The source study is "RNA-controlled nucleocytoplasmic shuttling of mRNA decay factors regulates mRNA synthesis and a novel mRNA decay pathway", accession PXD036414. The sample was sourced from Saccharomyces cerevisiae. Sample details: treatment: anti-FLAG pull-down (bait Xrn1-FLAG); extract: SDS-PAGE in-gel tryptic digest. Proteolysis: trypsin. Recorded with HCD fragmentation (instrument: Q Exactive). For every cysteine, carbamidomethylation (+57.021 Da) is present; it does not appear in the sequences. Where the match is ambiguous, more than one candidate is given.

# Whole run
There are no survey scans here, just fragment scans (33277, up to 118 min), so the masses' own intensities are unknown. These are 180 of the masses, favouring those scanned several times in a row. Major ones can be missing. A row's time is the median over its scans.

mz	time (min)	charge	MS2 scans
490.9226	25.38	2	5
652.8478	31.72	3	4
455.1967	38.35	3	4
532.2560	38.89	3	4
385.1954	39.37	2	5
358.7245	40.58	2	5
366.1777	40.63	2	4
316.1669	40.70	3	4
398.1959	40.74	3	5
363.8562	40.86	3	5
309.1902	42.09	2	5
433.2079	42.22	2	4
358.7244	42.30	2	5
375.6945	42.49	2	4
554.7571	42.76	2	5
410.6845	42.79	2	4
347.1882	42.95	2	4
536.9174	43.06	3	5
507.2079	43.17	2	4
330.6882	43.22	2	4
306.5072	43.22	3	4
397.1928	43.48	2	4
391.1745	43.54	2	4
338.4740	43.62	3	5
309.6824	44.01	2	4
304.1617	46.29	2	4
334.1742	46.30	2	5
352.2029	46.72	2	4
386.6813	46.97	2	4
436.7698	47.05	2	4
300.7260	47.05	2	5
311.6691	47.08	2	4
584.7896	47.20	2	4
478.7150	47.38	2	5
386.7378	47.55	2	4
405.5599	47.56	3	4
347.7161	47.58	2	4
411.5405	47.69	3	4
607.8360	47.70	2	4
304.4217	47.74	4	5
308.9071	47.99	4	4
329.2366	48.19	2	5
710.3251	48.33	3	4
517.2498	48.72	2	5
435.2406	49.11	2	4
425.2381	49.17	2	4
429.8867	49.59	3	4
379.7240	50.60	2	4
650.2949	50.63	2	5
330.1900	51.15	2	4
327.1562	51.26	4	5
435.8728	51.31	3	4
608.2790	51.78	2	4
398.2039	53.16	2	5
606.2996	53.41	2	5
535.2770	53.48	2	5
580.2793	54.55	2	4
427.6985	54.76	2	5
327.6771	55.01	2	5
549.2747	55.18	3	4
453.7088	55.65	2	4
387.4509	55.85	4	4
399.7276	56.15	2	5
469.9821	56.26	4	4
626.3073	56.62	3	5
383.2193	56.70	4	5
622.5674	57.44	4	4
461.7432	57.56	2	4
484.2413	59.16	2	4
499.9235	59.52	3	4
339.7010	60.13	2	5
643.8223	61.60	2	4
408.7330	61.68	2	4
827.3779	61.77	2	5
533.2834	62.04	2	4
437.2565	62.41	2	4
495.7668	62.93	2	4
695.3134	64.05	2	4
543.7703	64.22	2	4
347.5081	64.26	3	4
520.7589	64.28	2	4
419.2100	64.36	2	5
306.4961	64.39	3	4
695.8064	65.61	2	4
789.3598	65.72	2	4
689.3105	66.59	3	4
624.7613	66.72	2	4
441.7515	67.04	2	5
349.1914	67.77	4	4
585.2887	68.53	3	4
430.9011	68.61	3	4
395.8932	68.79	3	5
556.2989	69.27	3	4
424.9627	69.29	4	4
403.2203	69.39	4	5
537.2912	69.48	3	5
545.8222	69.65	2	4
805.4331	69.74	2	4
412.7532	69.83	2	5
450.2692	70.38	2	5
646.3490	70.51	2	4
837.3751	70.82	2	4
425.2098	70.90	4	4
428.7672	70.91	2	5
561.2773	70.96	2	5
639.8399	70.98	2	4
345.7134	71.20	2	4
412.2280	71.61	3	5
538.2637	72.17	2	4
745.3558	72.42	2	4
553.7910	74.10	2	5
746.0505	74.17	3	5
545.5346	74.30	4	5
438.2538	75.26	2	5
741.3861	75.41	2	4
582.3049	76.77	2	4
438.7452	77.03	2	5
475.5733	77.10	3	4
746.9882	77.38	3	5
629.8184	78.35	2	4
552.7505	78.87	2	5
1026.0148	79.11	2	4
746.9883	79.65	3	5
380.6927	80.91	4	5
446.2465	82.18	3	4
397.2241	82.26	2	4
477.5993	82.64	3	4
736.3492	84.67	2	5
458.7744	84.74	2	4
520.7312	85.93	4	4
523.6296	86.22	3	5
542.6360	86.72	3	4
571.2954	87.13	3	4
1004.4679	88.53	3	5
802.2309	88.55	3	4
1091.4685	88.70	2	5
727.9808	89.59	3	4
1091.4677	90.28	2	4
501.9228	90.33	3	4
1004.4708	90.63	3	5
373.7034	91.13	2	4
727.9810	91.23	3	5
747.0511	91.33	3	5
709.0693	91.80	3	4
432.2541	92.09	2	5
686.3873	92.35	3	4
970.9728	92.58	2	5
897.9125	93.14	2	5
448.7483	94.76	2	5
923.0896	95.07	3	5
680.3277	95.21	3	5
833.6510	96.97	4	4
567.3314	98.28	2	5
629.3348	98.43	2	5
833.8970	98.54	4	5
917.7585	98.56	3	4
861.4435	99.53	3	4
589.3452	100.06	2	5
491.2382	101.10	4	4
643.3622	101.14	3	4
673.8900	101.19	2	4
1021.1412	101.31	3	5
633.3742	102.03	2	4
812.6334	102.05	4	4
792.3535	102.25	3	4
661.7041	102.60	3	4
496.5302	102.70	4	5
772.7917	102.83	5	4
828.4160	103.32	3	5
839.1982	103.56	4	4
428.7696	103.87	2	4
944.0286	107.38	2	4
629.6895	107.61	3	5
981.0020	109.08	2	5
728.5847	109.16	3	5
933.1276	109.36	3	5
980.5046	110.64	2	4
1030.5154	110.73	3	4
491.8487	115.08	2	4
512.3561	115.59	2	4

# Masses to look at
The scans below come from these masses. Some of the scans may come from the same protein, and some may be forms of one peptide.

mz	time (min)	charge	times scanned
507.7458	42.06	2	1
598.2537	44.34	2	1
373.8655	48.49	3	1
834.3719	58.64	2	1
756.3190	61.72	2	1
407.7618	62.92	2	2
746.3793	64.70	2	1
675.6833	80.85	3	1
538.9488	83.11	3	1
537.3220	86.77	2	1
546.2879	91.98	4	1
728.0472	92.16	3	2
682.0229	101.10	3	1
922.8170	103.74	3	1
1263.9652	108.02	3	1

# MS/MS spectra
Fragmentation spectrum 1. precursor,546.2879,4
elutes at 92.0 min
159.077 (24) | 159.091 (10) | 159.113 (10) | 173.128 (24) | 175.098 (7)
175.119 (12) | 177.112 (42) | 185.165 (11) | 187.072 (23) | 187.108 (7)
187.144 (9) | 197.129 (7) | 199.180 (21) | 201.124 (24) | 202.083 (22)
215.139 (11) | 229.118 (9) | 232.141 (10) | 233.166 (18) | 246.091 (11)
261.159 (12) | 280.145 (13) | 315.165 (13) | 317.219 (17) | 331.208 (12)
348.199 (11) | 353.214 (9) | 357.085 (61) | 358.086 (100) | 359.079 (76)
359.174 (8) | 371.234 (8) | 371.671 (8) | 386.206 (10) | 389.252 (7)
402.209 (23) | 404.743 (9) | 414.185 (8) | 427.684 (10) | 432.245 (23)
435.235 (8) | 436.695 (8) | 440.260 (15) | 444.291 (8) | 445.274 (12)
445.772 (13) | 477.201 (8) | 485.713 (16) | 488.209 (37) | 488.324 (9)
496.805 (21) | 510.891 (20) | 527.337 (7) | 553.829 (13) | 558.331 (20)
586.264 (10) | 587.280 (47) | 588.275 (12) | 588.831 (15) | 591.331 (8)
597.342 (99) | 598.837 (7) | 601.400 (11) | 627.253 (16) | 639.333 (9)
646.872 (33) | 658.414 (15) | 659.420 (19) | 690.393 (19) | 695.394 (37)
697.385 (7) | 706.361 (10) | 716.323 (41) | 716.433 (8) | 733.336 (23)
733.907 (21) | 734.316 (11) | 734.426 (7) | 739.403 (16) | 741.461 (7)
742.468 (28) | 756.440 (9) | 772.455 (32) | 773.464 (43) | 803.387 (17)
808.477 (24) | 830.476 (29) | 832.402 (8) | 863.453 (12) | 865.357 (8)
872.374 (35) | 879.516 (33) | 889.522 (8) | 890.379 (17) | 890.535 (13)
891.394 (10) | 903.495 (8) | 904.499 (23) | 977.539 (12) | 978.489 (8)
Hits:
#1 SREDVESSVSNLALHNLVGR	confident
Source protein: ATP-dependent helicase NAM7 (NAM7, P30771)
Interpreted peaks:
m/z 175.119: y1
m/z 232.141: y2
m/z 315.165: internal SNL
m/z 331.208: y3
m/z 348.199: y6 2+
m/z 386.206: internal SNLA
m/z 404.743: y7 2+
m/z 436.695: b8-H2O 2+
m/z 440.260: y8 2+
m/z 444.291: y4
m/z 488.209: b4
m/z 496.805: y9 2+
m/z 553.829: y10 2+
m/z 558.331: y5
m/z 587.280: b5
m/z 588.831: y11-NH3 2+
m/z 597.342: y11 2+
m/z 646.872: y12 2+
m/z 690.393: y13 2+
m/z 695.394: y6
m/z 716.323: b6
m/z 733.907: y14 2+
m/z 808.477: y7
m/z 872.374: b8-H2O
m/z 879.516: y8
m/z 890.379: b8

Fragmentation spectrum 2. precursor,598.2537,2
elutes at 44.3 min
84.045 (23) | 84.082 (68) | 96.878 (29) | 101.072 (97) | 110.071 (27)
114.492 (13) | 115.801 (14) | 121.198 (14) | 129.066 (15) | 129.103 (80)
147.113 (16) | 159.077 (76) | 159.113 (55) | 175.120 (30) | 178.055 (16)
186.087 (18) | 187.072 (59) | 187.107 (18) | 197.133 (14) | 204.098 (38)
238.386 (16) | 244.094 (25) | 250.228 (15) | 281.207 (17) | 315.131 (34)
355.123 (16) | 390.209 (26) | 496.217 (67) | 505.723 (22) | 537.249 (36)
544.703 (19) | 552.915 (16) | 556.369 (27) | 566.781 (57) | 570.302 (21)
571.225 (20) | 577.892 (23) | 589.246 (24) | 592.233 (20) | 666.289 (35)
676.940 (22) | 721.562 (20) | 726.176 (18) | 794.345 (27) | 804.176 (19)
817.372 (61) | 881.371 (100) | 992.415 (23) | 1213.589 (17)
Hits:
#1 DAQSQEM(ox)SQR	confident
Source protein: U3 small nucleolar RNA-associated protein 21 (UTP21, Q06078)
Interpreted peaks:
m/z 84.045: Imm-E-H2O
m/z 101.072: Imm-Q
m/z 159.077: a2
m/z 175.120: y1
m/z 187.072: b2
m/z 315.131: b3
m/z 390.209: y3
m/z 496.217: y8-H2O 2+
m/z 537.249: y4
m/z 589.246: precursor-H2O 2+
m/z 666.289: y5
m/z 794.345: y6
m/z 881.371: y7
m/z 992.415: y8-NH3

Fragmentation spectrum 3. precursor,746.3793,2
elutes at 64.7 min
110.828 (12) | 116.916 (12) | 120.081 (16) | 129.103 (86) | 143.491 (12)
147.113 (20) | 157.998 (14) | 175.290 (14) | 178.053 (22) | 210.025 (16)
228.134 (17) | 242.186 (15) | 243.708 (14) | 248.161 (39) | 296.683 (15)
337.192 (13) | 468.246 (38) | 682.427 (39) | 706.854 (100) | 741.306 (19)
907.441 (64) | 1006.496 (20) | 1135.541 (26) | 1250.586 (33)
Hits:
#1 LKDEVGELSASDTK	fairly confident
Source protein: ATP-dependent helicase NAM7 (NAM7, P30771)
Interpreted peaks:
m/z 129.103: y1-H2O
m/z 147.113: y1
m/z 242.186: b2
m/z 248.161: y2
m/z 468.246: b4-H2O
m/z 907.441: y9
m/z 1006.496: y10
m/z 1135.541: y11
m/z 1250.586: y12

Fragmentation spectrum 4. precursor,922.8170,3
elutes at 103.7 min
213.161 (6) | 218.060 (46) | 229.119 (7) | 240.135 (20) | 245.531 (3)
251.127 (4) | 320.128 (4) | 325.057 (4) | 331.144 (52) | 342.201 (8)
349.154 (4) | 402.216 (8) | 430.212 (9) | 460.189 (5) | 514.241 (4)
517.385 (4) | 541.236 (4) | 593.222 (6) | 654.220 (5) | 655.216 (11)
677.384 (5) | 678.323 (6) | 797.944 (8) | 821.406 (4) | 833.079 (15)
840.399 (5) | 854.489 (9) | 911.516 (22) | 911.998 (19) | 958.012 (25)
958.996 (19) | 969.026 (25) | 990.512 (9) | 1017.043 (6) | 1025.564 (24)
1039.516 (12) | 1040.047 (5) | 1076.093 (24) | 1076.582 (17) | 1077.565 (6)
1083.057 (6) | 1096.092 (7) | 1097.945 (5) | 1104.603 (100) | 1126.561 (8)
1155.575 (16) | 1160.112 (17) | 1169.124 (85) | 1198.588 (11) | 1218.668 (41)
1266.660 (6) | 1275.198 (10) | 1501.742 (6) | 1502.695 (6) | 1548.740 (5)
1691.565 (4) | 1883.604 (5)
Hits:
#1 GCLVEGTLDNLQLCTVQLVRPQPR	fairly confident
Source protein: ATP-dependent helicase NAM7 (NAM7, P30771)
Interpreted peaks:
m/z 213.161: internal LV
m/z 218.060: b2
m/z 229.119: internal VE
m/z 331.144: b3
m/z 342.201: internal LVE
m/z 402.216: a4
m/z 430.212: b4
m/z 677.384: y11 2+
m/z 797.944: y13 2+
m/z 854.489: y14 2+
m/z 911.516: y15 2+
m/z 969.026: y16 2+
m/z 1017.043: y17-NH3 2+
m/z 1025.564: y17 2+
m/z 1076.093: y18 2+
m/z 1096.092: y19-NH3 2+
m/z 1104.603: y19 2+
m/z 1160.112: y20-H2O 2+
m/z 1169.124: y20 2+
m/z 1218.668: y21 2+
m/z 1275.198: y22 2+

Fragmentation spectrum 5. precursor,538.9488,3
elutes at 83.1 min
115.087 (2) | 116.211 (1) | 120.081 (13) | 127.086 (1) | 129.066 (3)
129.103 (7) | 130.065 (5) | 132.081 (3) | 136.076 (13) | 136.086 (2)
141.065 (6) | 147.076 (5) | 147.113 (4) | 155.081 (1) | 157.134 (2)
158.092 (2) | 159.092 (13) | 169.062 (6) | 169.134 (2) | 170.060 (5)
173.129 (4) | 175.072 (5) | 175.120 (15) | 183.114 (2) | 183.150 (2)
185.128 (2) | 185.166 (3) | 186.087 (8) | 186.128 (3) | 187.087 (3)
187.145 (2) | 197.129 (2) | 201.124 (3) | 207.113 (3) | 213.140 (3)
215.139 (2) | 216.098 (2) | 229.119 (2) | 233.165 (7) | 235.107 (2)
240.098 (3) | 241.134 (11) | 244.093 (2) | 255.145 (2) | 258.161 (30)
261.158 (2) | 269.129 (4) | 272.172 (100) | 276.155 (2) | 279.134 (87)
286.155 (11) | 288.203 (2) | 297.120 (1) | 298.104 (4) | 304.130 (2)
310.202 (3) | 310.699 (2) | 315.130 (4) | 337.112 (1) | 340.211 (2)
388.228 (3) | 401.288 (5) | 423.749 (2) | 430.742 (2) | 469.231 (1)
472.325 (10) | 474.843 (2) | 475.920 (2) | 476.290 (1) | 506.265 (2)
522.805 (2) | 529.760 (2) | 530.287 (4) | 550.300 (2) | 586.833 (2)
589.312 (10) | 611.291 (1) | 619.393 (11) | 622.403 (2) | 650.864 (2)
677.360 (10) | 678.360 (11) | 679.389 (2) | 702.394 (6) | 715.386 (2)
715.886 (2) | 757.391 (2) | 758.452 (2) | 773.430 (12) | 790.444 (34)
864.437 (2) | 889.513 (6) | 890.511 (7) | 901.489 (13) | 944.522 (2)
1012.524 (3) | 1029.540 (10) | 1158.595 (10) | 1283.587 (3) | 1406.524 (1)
Hits:
#1 ANEQQAIGFLRDPR	confident
Source protein: ATP-dependent helicase NAM7 (NAM7, P30771)
Interpreted peaks:
m/z 120.081: Imm-F
m/z 158.092: a2
m/z 169.062: b2-NH3
m/z 175.120: y1
m/z 186.087: b2
m/z 255.145: y2-NH3
m/z 272.172: y2
m/z 297.120: b3-H2O
m/z 298.104: b3-NH3
m/z 315.130: b3
m/z 430.742: y7 2+
m/z 522.805: y9 2+
m/z 586.833: y10 2+
m/z 650.864: y11 2+
m/z 715.386: y12 2+
m/z 715.886: y12 2+ M+1

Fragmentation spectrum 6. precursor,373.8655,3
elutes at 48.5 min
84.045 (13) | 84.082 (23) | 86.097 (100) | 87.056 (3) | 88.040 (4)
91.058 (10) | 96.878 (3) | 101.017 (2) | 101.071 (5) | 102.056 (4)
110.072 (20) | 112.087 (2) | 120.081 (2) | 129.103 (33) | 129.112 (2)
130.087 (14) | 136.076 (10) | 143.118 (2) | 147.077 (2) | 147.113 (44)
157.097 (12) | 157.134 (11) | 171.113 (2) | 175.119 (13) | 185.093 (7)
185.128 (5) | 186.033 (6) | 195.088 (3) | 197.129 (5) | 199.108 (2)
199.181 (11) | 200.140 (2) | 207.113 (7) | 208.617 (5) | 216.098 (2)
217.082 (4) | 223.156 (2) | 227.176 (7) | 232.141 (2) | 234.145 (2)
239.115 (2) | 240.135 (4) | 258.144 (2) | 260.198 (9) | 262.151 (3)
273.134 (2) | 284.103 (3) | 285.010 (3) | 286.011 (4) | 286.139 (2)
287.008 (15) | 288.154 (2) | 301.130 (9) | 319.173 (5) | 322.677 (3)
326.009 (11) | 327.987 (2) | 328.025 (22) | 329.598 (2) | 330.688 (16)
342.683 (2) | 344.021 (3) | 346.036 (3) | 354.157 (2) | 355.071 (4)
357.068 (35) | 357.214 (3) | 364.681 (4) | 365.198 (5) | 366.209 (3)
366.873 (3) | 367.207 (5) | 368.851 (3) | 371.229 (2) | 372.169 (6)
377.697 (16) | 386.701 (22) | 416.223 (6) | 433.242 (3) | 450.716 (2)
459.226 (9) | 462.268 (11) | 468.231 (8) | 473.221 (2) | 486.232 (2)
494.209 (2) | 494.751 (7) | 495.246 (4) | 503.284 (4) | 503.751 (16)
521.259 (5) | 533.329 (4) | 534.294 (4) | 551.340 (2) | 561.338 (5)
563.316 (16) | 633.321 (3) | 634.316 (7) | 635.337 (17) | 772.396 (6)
Hits:
#1 LAYHTTTGQK	confident
Source protein: Carbon catabolite-derepressing protein kinase (SNF1, P06782)
Interpreted peaks:
m/z 84.045: Imm-Q-NH3
m/z 84.082: Imm-K-NH3
m/z 86.097: Imm-L/I
m/z 101.071: Imm-Q
m/z 110.072: Imm-H
m/z 129.103: y1-H2O
m/z 130.087: y1-NH3
m/z 136.076: Imm-Y
m/z 147.113: y1
m/z 157.134: a2
m/z 185.128: b2
m/z 258.144: y2-NH3
m/z 372.169: internal AYH
m/z 377.697: y7-H2O 2+
m/z 386.701: y7 2+
m/z 433.242: y4
m/z 459.226: y8-H2O 2+
m/z 468.231: y8 2+
m/z 494.751: y9-H2O 2+
m/z 503.751: y9 2+
m/z 534.294: y5
m/z 635.337: y6
m/z 772.396: y7

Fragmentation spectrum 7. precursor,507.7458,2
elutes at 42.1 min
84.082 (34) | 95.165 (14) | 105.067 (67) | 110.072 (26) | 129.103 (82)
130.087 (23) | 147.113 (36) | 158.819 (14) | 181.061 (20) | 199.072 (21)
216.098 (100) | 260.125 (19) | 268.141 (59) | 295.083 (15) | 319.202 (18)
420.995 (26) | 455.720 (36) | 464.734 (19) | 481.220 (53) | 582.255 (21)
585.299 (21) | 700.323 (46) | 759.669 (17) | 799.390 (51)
Hits:
#1 SQVDHETAK	fairly confident
Source protein: Carbon catabolite-derepressing protein kinase (SNF1, P06782)
Interpreted peaks:
m/z 84.082: Imm-K-NH3
m/z 110.072: Imm-H
m/z 129.103: y1-H2O
m/z 130.087: y1-NH3
m/z 147.113: y1
m/z 199.072: b2-NH3
m/z 216.098: b2
m/z 319.202: y3
m/z 455.720: y8-NH3 2+
m/z 585.299: y5
m/z 700.323: y6
m/z 799.390: y7

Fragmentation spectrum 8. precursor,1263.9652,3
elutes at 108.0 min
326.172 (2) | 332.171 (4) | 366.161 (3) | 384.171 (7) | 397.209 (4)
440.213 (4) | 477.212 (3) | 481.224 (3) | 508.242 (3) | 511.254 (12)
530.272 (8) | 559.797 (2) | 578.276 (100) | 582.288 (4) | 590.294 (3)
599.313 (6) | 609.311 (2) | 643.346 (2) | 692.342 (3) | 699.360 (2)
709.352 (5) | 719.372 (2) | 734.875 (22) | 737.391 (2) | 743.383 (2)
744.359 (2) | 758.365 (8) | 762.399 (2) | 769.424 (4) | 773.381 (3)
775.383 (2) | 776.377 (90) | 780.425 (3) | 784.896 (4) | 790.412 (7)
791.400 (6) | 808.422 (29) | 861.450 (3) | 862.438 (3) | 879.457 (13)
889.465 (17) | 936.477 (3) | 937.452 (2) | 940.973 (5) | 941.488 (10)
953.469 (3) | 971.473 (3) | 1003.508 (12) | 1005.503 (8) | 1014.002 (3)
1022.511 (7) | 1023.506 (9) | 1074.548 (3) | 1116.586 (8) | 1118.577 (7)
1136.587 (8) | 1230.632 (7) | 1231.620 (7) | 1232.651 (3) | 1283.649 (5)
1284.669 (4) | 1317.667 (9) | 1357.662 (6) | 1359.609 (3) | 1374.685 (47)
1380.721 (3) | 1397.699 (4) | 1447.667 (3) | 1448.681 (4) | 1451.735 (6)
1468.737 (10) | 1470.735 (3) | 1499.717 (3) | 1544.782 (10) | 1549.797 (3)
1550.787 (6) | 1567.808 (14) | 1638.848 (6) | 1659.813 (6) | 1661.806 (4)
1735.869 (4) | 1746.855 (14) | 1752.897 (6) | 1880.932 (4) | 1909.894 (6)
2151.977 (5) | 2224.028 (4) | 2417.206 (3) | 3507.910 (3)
Hits: no confident match

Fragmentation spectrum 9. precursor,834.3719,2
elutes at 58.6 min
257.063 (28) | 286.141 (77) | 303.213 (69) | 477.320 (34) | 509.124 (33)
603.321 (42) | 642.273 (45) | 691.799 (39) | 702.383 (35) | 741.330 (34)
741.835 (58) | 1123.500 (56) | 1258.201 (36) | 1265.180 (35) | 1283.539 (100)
Hits:
#1 ADVVCCTCVGAGDKR	confident
Source protein: ATP-dependent helicase NAM7 (NAM7, P30771)
Interpreted peaks:
m/z 286.141: b3
m/z 303.213: y2
m/z 603.321: y6
m/z 642.273: y11 2+
m/z 691.799: y12 2+
m/z 702.383: y7
m/z 741.330: y13 2+
m/z 741.835: y13 2+ M+1
m/z 1123.500: y10
m/z 1283.539: y11

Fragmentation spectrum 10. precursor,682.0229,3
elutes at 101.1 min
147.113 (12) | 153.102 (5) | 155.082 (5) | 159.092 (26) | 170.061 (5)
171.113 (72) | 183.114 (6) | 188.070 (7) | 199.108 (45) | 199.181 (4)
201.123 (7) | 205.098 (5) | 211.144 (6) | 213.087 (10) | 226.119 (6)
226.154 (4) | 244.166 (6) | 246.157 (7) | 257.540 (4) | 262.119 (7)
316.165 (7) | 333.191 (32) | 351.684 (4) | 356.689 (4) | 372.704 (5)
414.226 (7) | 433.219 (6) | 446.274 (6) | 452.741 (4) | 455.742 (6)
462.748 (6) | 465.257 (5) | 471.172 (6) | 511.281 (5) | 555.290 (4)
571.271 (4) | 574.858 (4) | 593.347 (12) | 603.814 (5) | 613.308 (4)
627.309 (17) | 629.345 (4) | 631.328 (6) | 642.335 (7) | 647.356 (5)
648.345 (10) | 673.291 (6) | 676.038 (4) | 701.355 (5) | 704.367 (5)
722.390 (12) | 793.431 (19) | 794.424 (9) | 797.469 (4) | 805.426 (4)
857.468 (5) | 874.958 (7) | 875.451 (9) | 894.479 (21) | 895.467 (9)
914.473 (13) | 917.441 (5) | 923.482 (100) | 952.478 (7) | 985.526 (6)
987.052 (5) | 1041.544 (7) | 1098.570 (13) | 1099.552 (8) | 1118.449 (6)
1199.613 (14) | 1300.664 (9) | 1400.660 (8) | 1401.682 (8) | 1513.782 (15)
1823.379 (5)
Hits:
#1 TPPPTHLTTGFTAEFIWK	confident
Source protein: ATP-dependent helicase NAM7 (NAM7, P30771)
Interpreted peaks:
m/z 147.113: y1
m/z 159.092: Imm-W
m/z 171.113: a2
m/z 199.108: b2
m/z 205.098: internal GF
m/z 316.165: b6 2+
m/z 333.191: y2
m/z 372.704: b7 2+
m/z 414.226: b8-H2O 2+
m/z 433.219: internal PPTH
m/z 446.274: y3
m/z 593.347: y4
m/z 613.308: b6-H2O
m/z 631.328: b6
m/z 647.356: internal PPTHLT
m/z 648.345: y17 3+
m/z 722.390: y5
m/z 793.431: y6
m/z 874.958: y15 2+
m/z 894.479: y7
m/z 914.473: y16-H2O 2+
m/z 923.482: y16 2+
m/z 985.526: b10-H2O
m/z 1041.544: y8
m/z 1098.570: y9
m/z 1199.613: y10
m/z 1300.664: y11

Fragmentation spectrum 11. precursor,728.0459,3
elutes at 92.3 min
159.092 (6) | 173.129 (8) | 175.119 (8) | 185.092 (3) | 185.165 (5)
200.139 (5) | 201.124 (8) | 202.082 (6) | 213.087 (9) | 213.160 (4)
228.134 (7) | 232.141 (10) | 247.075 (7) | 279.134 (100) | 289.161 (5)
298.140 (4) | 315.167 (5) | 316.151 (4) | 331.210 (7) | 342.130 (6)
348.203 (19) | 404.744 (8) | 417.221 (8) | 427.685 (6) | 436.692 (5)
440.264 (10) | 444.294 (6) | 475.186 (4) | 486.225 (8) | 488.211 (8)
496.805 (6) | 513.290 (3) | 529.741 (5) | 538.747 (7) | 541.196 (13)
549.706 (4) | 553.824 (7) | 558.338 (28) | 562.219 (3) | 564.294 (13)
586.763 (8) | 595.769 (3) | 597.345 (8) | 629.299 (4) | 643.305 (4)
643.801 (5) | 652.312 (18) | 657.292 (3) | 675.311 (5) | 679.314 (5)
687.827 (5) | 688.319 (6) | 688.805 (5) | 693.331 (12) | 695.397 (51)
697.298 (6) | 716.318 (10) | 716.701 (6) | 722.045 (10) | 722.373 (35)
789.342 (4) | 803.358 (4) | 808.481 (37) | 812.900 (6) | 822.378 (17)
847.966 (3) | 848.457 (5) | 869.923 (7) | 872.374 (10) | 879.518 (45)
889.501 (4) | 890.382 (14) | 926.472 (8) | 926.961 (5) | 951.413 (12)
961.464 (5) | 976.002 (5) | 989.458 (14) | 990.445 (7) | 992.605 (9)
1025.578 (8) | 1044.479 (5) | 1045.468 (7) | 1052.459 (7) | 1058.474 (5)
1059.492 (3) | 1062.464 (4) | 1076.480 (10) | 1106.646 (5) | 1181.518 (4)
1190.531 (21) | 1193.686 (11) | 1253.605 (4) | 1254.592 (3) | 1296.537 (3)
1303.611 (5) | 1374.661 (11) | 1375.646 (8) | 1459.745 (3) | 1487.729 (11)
Same neutral mass as scan 1, at another charge and at about the same time. The peaks in common include scan 1's y6 2+, y7, y7 2+, y8, y8 2+, y9 2+, y10 2+ and y11 2+.
Hits:
#1 SREDVESSVSNLALHNLVGR	confident
Source protein: ATP-dependent helicase NAM7 (NAM7, P30771)
Interpreted peaks:
m/z 175.119: y1
m/z 185.165: internal LV-CO
m/z 200.139: internal NL-CO
m/z 202.082: internal SN
m/z 213.160: internal LV
m/z 228.134: internal NL
m/z 232.141: y2
m/z 298.140: internal VES-H2O
m/z 315.167: internal SNL
m/z 316.151: internal VES
m/z 331.210: y3
m/z 348.203: y6 2+
m/z 404.744: y7 2+
m/z 436.692: b8-H2O 2+
m/z 440.264: y8 2+
m/z 444.294: y4
m/z 486.225: b9-H2O 2+
m/z 488.211: b4
m/z 496.805: y9 2+
m/z 529.741: b10-H2O 2+
m/z 538.747: b10 2+
m/z 553.824: y10 2+
m/z 558.338: y5
m/z 586.763: b11-H2O 2+
m/z 595.769: b11 2+
m/z 597.345: y11 2+
m/z 643.305: b12-H2O 2+
m/z 643.801: b12-NH3 2+
m/z 652.312: b12 2+
m/z 679.314: b13-NH3 2+
m/z 687.827: b13 2+
m/z 695.397: y6
m/z 716.318: b6
m/z 722.045: precursor-H2O 3+
m/z 722.373: precursor-NH3 3+
m/z 803.358: b7
m/z 808.481: y7
m/z 812.900: b15 2+
m/z 847.966: y16 2+
m/z 869.923: b16 2+
m/z 872.374: b8-H2O
m/z 879.518: y8
m/z 890.382: b8
m/z 926.472: b17 2+
m/z 961.464: a9
m/z 976.002: b18 2+
m/z 989.458: b9
m/z 992.605: y9
m/z 1058.474: b10-H2O
m/z 1076.480: b10
m/z 1106.646: y10
m/z 1190.531: b11
m/z 1193.686: y11
m/z 1303.611: b12
m/z 1374.661: b13
m/z 1459.745: a14
m/z 1487.729: b14
Likely also present: MDLDSINPDETEEEFQNR, charge 3, m/z 727.98; its peaks: b2 247.075, y2 289.161, y3 417.221, b4 475.186, b5 562.219, y4 564.294, y5 693.331, b7 789.342, y6 822.378, y7 951.413, y10 1296.537

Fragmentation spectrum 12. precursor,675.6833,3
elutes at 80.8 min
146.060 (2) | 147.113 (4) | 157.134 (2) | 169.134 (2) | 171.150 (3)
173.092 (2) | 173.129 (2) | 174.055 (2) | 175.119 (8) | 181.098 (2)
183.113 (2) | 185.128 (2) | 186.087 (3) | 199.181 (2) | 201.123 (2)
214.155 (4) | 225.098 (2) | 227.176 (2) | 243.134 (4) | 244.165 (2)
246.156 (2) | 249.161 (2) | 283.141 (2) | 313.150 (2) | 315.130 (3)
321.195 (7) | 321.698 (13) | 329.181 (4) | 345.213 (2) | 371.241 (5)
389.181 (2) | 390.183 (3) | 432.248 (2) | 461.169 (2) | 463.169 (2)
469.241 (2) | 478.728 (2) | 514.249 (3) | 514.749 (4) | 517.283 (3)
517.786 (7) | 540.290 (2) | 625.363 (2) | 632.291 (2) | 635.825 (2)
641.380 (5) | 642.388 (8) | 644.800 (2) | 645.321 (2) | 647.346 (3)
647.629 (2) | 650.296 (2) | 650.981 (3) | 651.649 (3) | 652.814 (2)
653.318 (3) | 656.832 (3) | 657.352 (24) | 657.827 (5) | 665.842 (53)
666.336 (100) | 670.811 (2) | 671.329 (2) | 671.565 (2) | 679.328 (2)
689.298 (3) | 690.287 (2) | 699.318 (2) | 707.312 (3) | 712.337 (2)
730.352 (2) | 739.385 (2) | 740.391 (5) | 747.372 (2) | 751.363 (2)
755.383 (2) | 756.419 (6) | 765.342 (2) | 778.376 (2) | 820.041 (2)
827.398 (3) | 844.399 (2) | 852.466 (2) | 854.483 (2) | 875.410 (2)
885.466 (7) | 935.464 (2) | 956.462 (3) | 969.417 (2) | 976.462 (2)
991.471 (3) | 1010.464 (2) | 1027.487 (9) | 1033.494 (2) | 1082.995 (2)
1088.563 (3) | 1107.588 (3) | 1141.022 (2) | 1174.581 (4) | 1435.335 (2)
Hits:
#1 KPQDPNFEAIEVPQSPTK	confident
Source protein: Minichromosome maintenance protein 10 (MCM10, P32354)
Interpreted peaks:
m/z 147.113: y1
m/z 329.181: y6 2+
m/z 345.213: y3
m/z 432.248: y4
m/z 469.241: b4
m/z 478.728: b8 2+
m/z 514.249: b9 2+
m/z 657.352: y6
m/z 756.419: y7
m/z 827.398: b7
m/z 885.466: y8
m/z 956.462: b8
m/z 1010.464: b9-NH3
m/z 1027.487: b9

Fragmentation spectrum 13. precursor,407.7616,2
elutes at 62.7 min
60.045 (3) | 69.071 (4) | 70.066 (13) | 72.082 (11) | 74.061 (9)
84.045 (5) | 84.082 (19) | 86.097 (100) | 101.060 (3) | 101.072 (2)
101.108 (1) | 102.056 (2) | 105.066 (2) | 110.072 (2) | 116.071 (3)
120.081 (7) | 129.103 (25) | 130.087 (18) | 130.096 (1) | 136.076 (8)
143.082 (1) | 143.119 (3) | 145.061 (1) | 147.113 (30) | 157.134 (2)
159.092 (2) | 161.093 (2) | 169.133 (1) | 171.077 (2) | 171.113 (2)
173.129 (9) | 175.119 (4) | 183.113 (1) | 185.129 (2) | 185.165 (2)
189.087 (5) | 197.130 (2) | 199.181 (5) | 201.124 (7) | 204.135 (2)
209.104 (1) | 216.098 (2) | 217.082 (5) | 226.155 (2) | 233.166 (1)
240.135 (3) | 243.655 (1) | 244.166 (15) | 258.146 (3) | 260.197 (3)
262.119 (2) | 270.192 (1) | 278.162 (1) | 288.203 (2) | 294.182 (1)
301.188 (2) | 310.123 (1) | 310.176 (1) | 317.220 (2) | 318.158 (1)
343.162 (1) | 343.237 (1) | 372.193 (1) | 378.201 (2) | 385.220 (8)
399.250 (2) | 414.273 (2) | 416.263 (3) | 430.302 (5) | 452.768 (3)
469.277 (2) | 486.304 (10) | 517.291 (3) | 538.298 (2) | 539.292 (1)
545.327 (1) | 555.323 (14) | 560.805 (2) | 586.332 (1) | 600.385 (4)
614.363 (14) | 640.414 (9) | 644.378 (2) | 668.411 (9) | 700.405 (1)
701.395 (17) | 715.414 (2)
Hits:
#1 LRDLGLK	fairly confident
Source protein: ATP-dependent helicase NAM7 (NAM7, P30771)
Interpreted peaks:
m/z 84.082: Imm-K-NH3
m/z 86.097: Imm-L/I
m/z 101.108: Imm-K
m/z 129.103: y1-H2O
m/z 130.087: y1-NH3
m/z 147.113: y1
m/z 260.197: y2
m/z 270.192: b2
m/z 278.162: b5 2+
m/z 317.220: y3
m/z 385.220: b3
m/z 399.250: precursor-NH3 2+
m/z 430.302: y4
m/z 538.298: b5-NH3
m/z 545.327: y5
m/z 555.323: b5
m/z 640.414: a6
m/z 668.411: b6

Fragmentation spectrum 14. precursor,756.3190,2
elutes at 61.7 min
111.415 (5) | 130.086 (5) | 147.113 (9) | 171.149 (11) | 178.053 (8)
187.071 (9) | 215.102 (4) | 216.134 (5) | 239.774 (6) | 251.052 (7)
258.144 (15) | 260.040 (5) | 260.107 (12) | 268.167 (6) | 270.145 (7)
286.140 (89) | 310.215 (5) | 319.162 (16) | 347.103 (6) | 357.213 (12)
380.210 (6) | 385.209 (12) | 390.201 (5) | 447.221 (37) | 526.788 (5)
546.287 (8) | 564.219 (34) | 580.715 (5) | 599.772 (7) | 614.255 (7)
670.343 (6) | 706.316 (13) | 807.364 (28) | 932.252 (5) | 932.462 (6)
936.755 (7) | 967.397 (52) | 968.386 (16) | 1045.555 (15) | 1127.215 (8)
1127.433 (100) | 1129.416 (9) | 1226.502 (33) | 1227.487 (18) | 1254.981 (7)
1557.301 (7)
Against scan 9, the neutral mass is about 156.11 Da lighter. Recurring here: that scan's b3. Shifted by that mass, divided by the ion's charge: scan 9's y6 to 447.221 (y5 here), y7 to 546.287 (y6 here), y10 to 967.397 (y9 here), y11 to 1127.433 (y10 here), y11 2+ to 564.219 (y10 2+ here).
Hits:
#1 ADVVCCTCVGAGDK	confident
Source protein: ATP-dependent helicase NAM7 (NAM7, P30771)
Interpreted peaks:
m/z 130.086: y1-NH3
m/z 147.113: y1
m/z 187.071: b2
m/z 215.102: internal DV
m/z 258.144: a3
m/z 260.107: internal VC
m/z 286.140: b3
m/z 319.162: y3
m/z 357.213: a4
m/z 385.209: b4
m/z 390.201: y4
m/z 447.221: y5
m/z 546.287: y6
m/z 564.219: y10 2+
m/z 706.316: y7
m/z 807.364: y8
m/z 967.397: y9
m/z 1127.433: y10
m/z 1226.502: y11

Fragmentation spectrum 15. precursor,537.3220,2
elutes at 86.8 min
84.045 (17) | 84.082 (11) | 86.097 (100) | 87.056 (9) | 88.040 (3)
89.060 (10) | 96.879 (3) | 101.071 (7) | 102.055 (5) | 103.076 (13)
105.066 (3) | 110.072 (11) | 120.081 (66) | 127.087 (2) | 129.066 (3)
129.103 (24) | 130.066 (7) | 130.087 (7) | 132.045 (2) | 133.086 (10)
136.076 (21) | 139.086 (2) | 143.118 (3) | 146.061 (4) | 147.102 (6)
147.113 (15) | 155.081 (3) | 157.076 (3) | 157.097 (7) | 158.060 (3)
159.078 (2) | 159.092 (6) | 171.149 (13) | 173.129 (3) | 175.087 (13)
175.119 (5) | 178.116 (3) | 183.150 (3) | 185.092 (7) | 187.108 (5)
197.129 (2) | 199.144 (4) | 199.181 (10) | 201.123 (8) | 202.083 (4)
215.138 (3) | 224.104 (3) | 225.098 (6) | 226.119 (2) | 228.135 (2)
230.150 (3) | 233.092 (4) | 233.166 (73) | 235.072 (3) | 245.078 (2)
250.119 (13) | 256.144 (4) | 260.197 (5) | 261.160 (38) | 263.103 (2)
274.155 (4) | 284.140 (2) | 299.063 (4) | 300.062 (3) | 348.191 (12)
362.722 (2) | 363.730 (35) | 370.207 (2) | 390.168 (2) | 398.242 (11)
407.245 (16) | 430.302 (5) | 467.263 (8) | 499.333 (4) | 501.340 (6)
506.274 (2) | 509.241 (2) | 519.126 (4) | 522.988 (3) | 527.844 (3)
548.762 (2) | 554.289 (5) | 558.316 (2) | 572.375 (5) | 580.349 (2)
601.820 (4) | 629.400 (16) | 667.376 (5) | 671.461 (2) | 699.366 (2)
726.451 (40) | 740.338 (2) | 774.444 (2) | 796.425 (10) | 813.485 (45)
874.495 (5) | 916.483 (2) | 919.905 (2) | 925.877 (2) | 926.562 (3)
Hits:
#1 FLSPGAAGLIK	confident
Source protein: Carbon catabolite-derepressing protein kinase (SNF1, P06782)
Interpreted peaks:
m/z 84.082: Imm-K-NH3
m/z 86.097: Imm-L/I
m/z 101.071: internal GA-CO
m/z 120.081: Imm-F
m/z 127.087: internal PG-CO
m/z 129.066: internal GA
m/z 129.103: y1-H2O
m/z 130.087: y1-NH3
m/z 147.113: y1
m/z 155.081: internal PG
m/z 157.097: internal SP-CO
m/z 173.129: internal LS-CO
m/z 185.092: internal SP
m/z 201.123: internal LS
m/z 226.119: internal PGA
m/z 233.166: a2
m/z 260.197: y2
m/z 261.160: b2
m/z 348.191: b3
m/z 363.730: y8 2+
m/z 398.242: y9-H2O 2+
m/z 407.245: y9 2+
m/z 430.302: y4
m/z 467.263: internal PGAAGL
m/z 501.340: y5
m/z 572.375: y6
m/z 629.400: y7
m/z 726.451: y8
m/z 813.485: y9
m/z 926.562: y10

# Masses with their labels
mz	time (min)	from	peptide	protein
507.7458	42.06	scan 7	SQVDHETAK	SNF1
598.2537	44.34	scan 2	DAQSQEM(ox)SQR	UTP21
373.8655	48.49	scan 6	LAYHTTTGQK	SNF1
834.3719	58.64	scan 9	ADVVCCTCVGAGDKR	NAM7
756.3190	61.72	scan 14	ADVVCCTCVGAGDK	NAM7
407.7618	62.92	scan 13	LRDLGLK	NAM7
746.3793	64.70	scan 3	LKDEVGELSASDTK	NAM7
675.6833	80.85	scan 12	KPQDPNFEAIEVPQSPTK	MCM10
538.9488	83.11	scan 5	ANEQQAIGFLRDPR	NAM7
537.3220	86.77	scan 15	FLSPGAAGLIK	SNF1
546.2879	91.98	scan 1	SREDVESSVSNLALHNLVGR	NAM7
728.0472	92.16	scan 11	SREDVESSVSNLALHNLVGR	NAM7
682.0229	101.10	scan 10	TPPPTHLTTGFTAEFIWK	NAM7
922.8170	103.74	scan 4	GCLVEGTLDNLQLCTVQLVRPQPR	NAM7
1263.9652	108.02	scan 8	unknown	-

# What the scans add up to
- Scans 1, 3, 4, 5, 9, 10, 11, 13 and 14: 8 peptides of ATP-dependent helicase NAM7 (NAM7, P30771). These scans cover residues 337-354, 472-478, 486-505, 517-530, 547-561, 780-793 and 832-855 of its 971 residues.
- Scans 6, 7 and 15: 3 peptides of Carbon catabolite-derepressing protein kinase (SNF1, P06782). These scans cover residues 71-80, 274-284 and 427-435 of its 633 residues.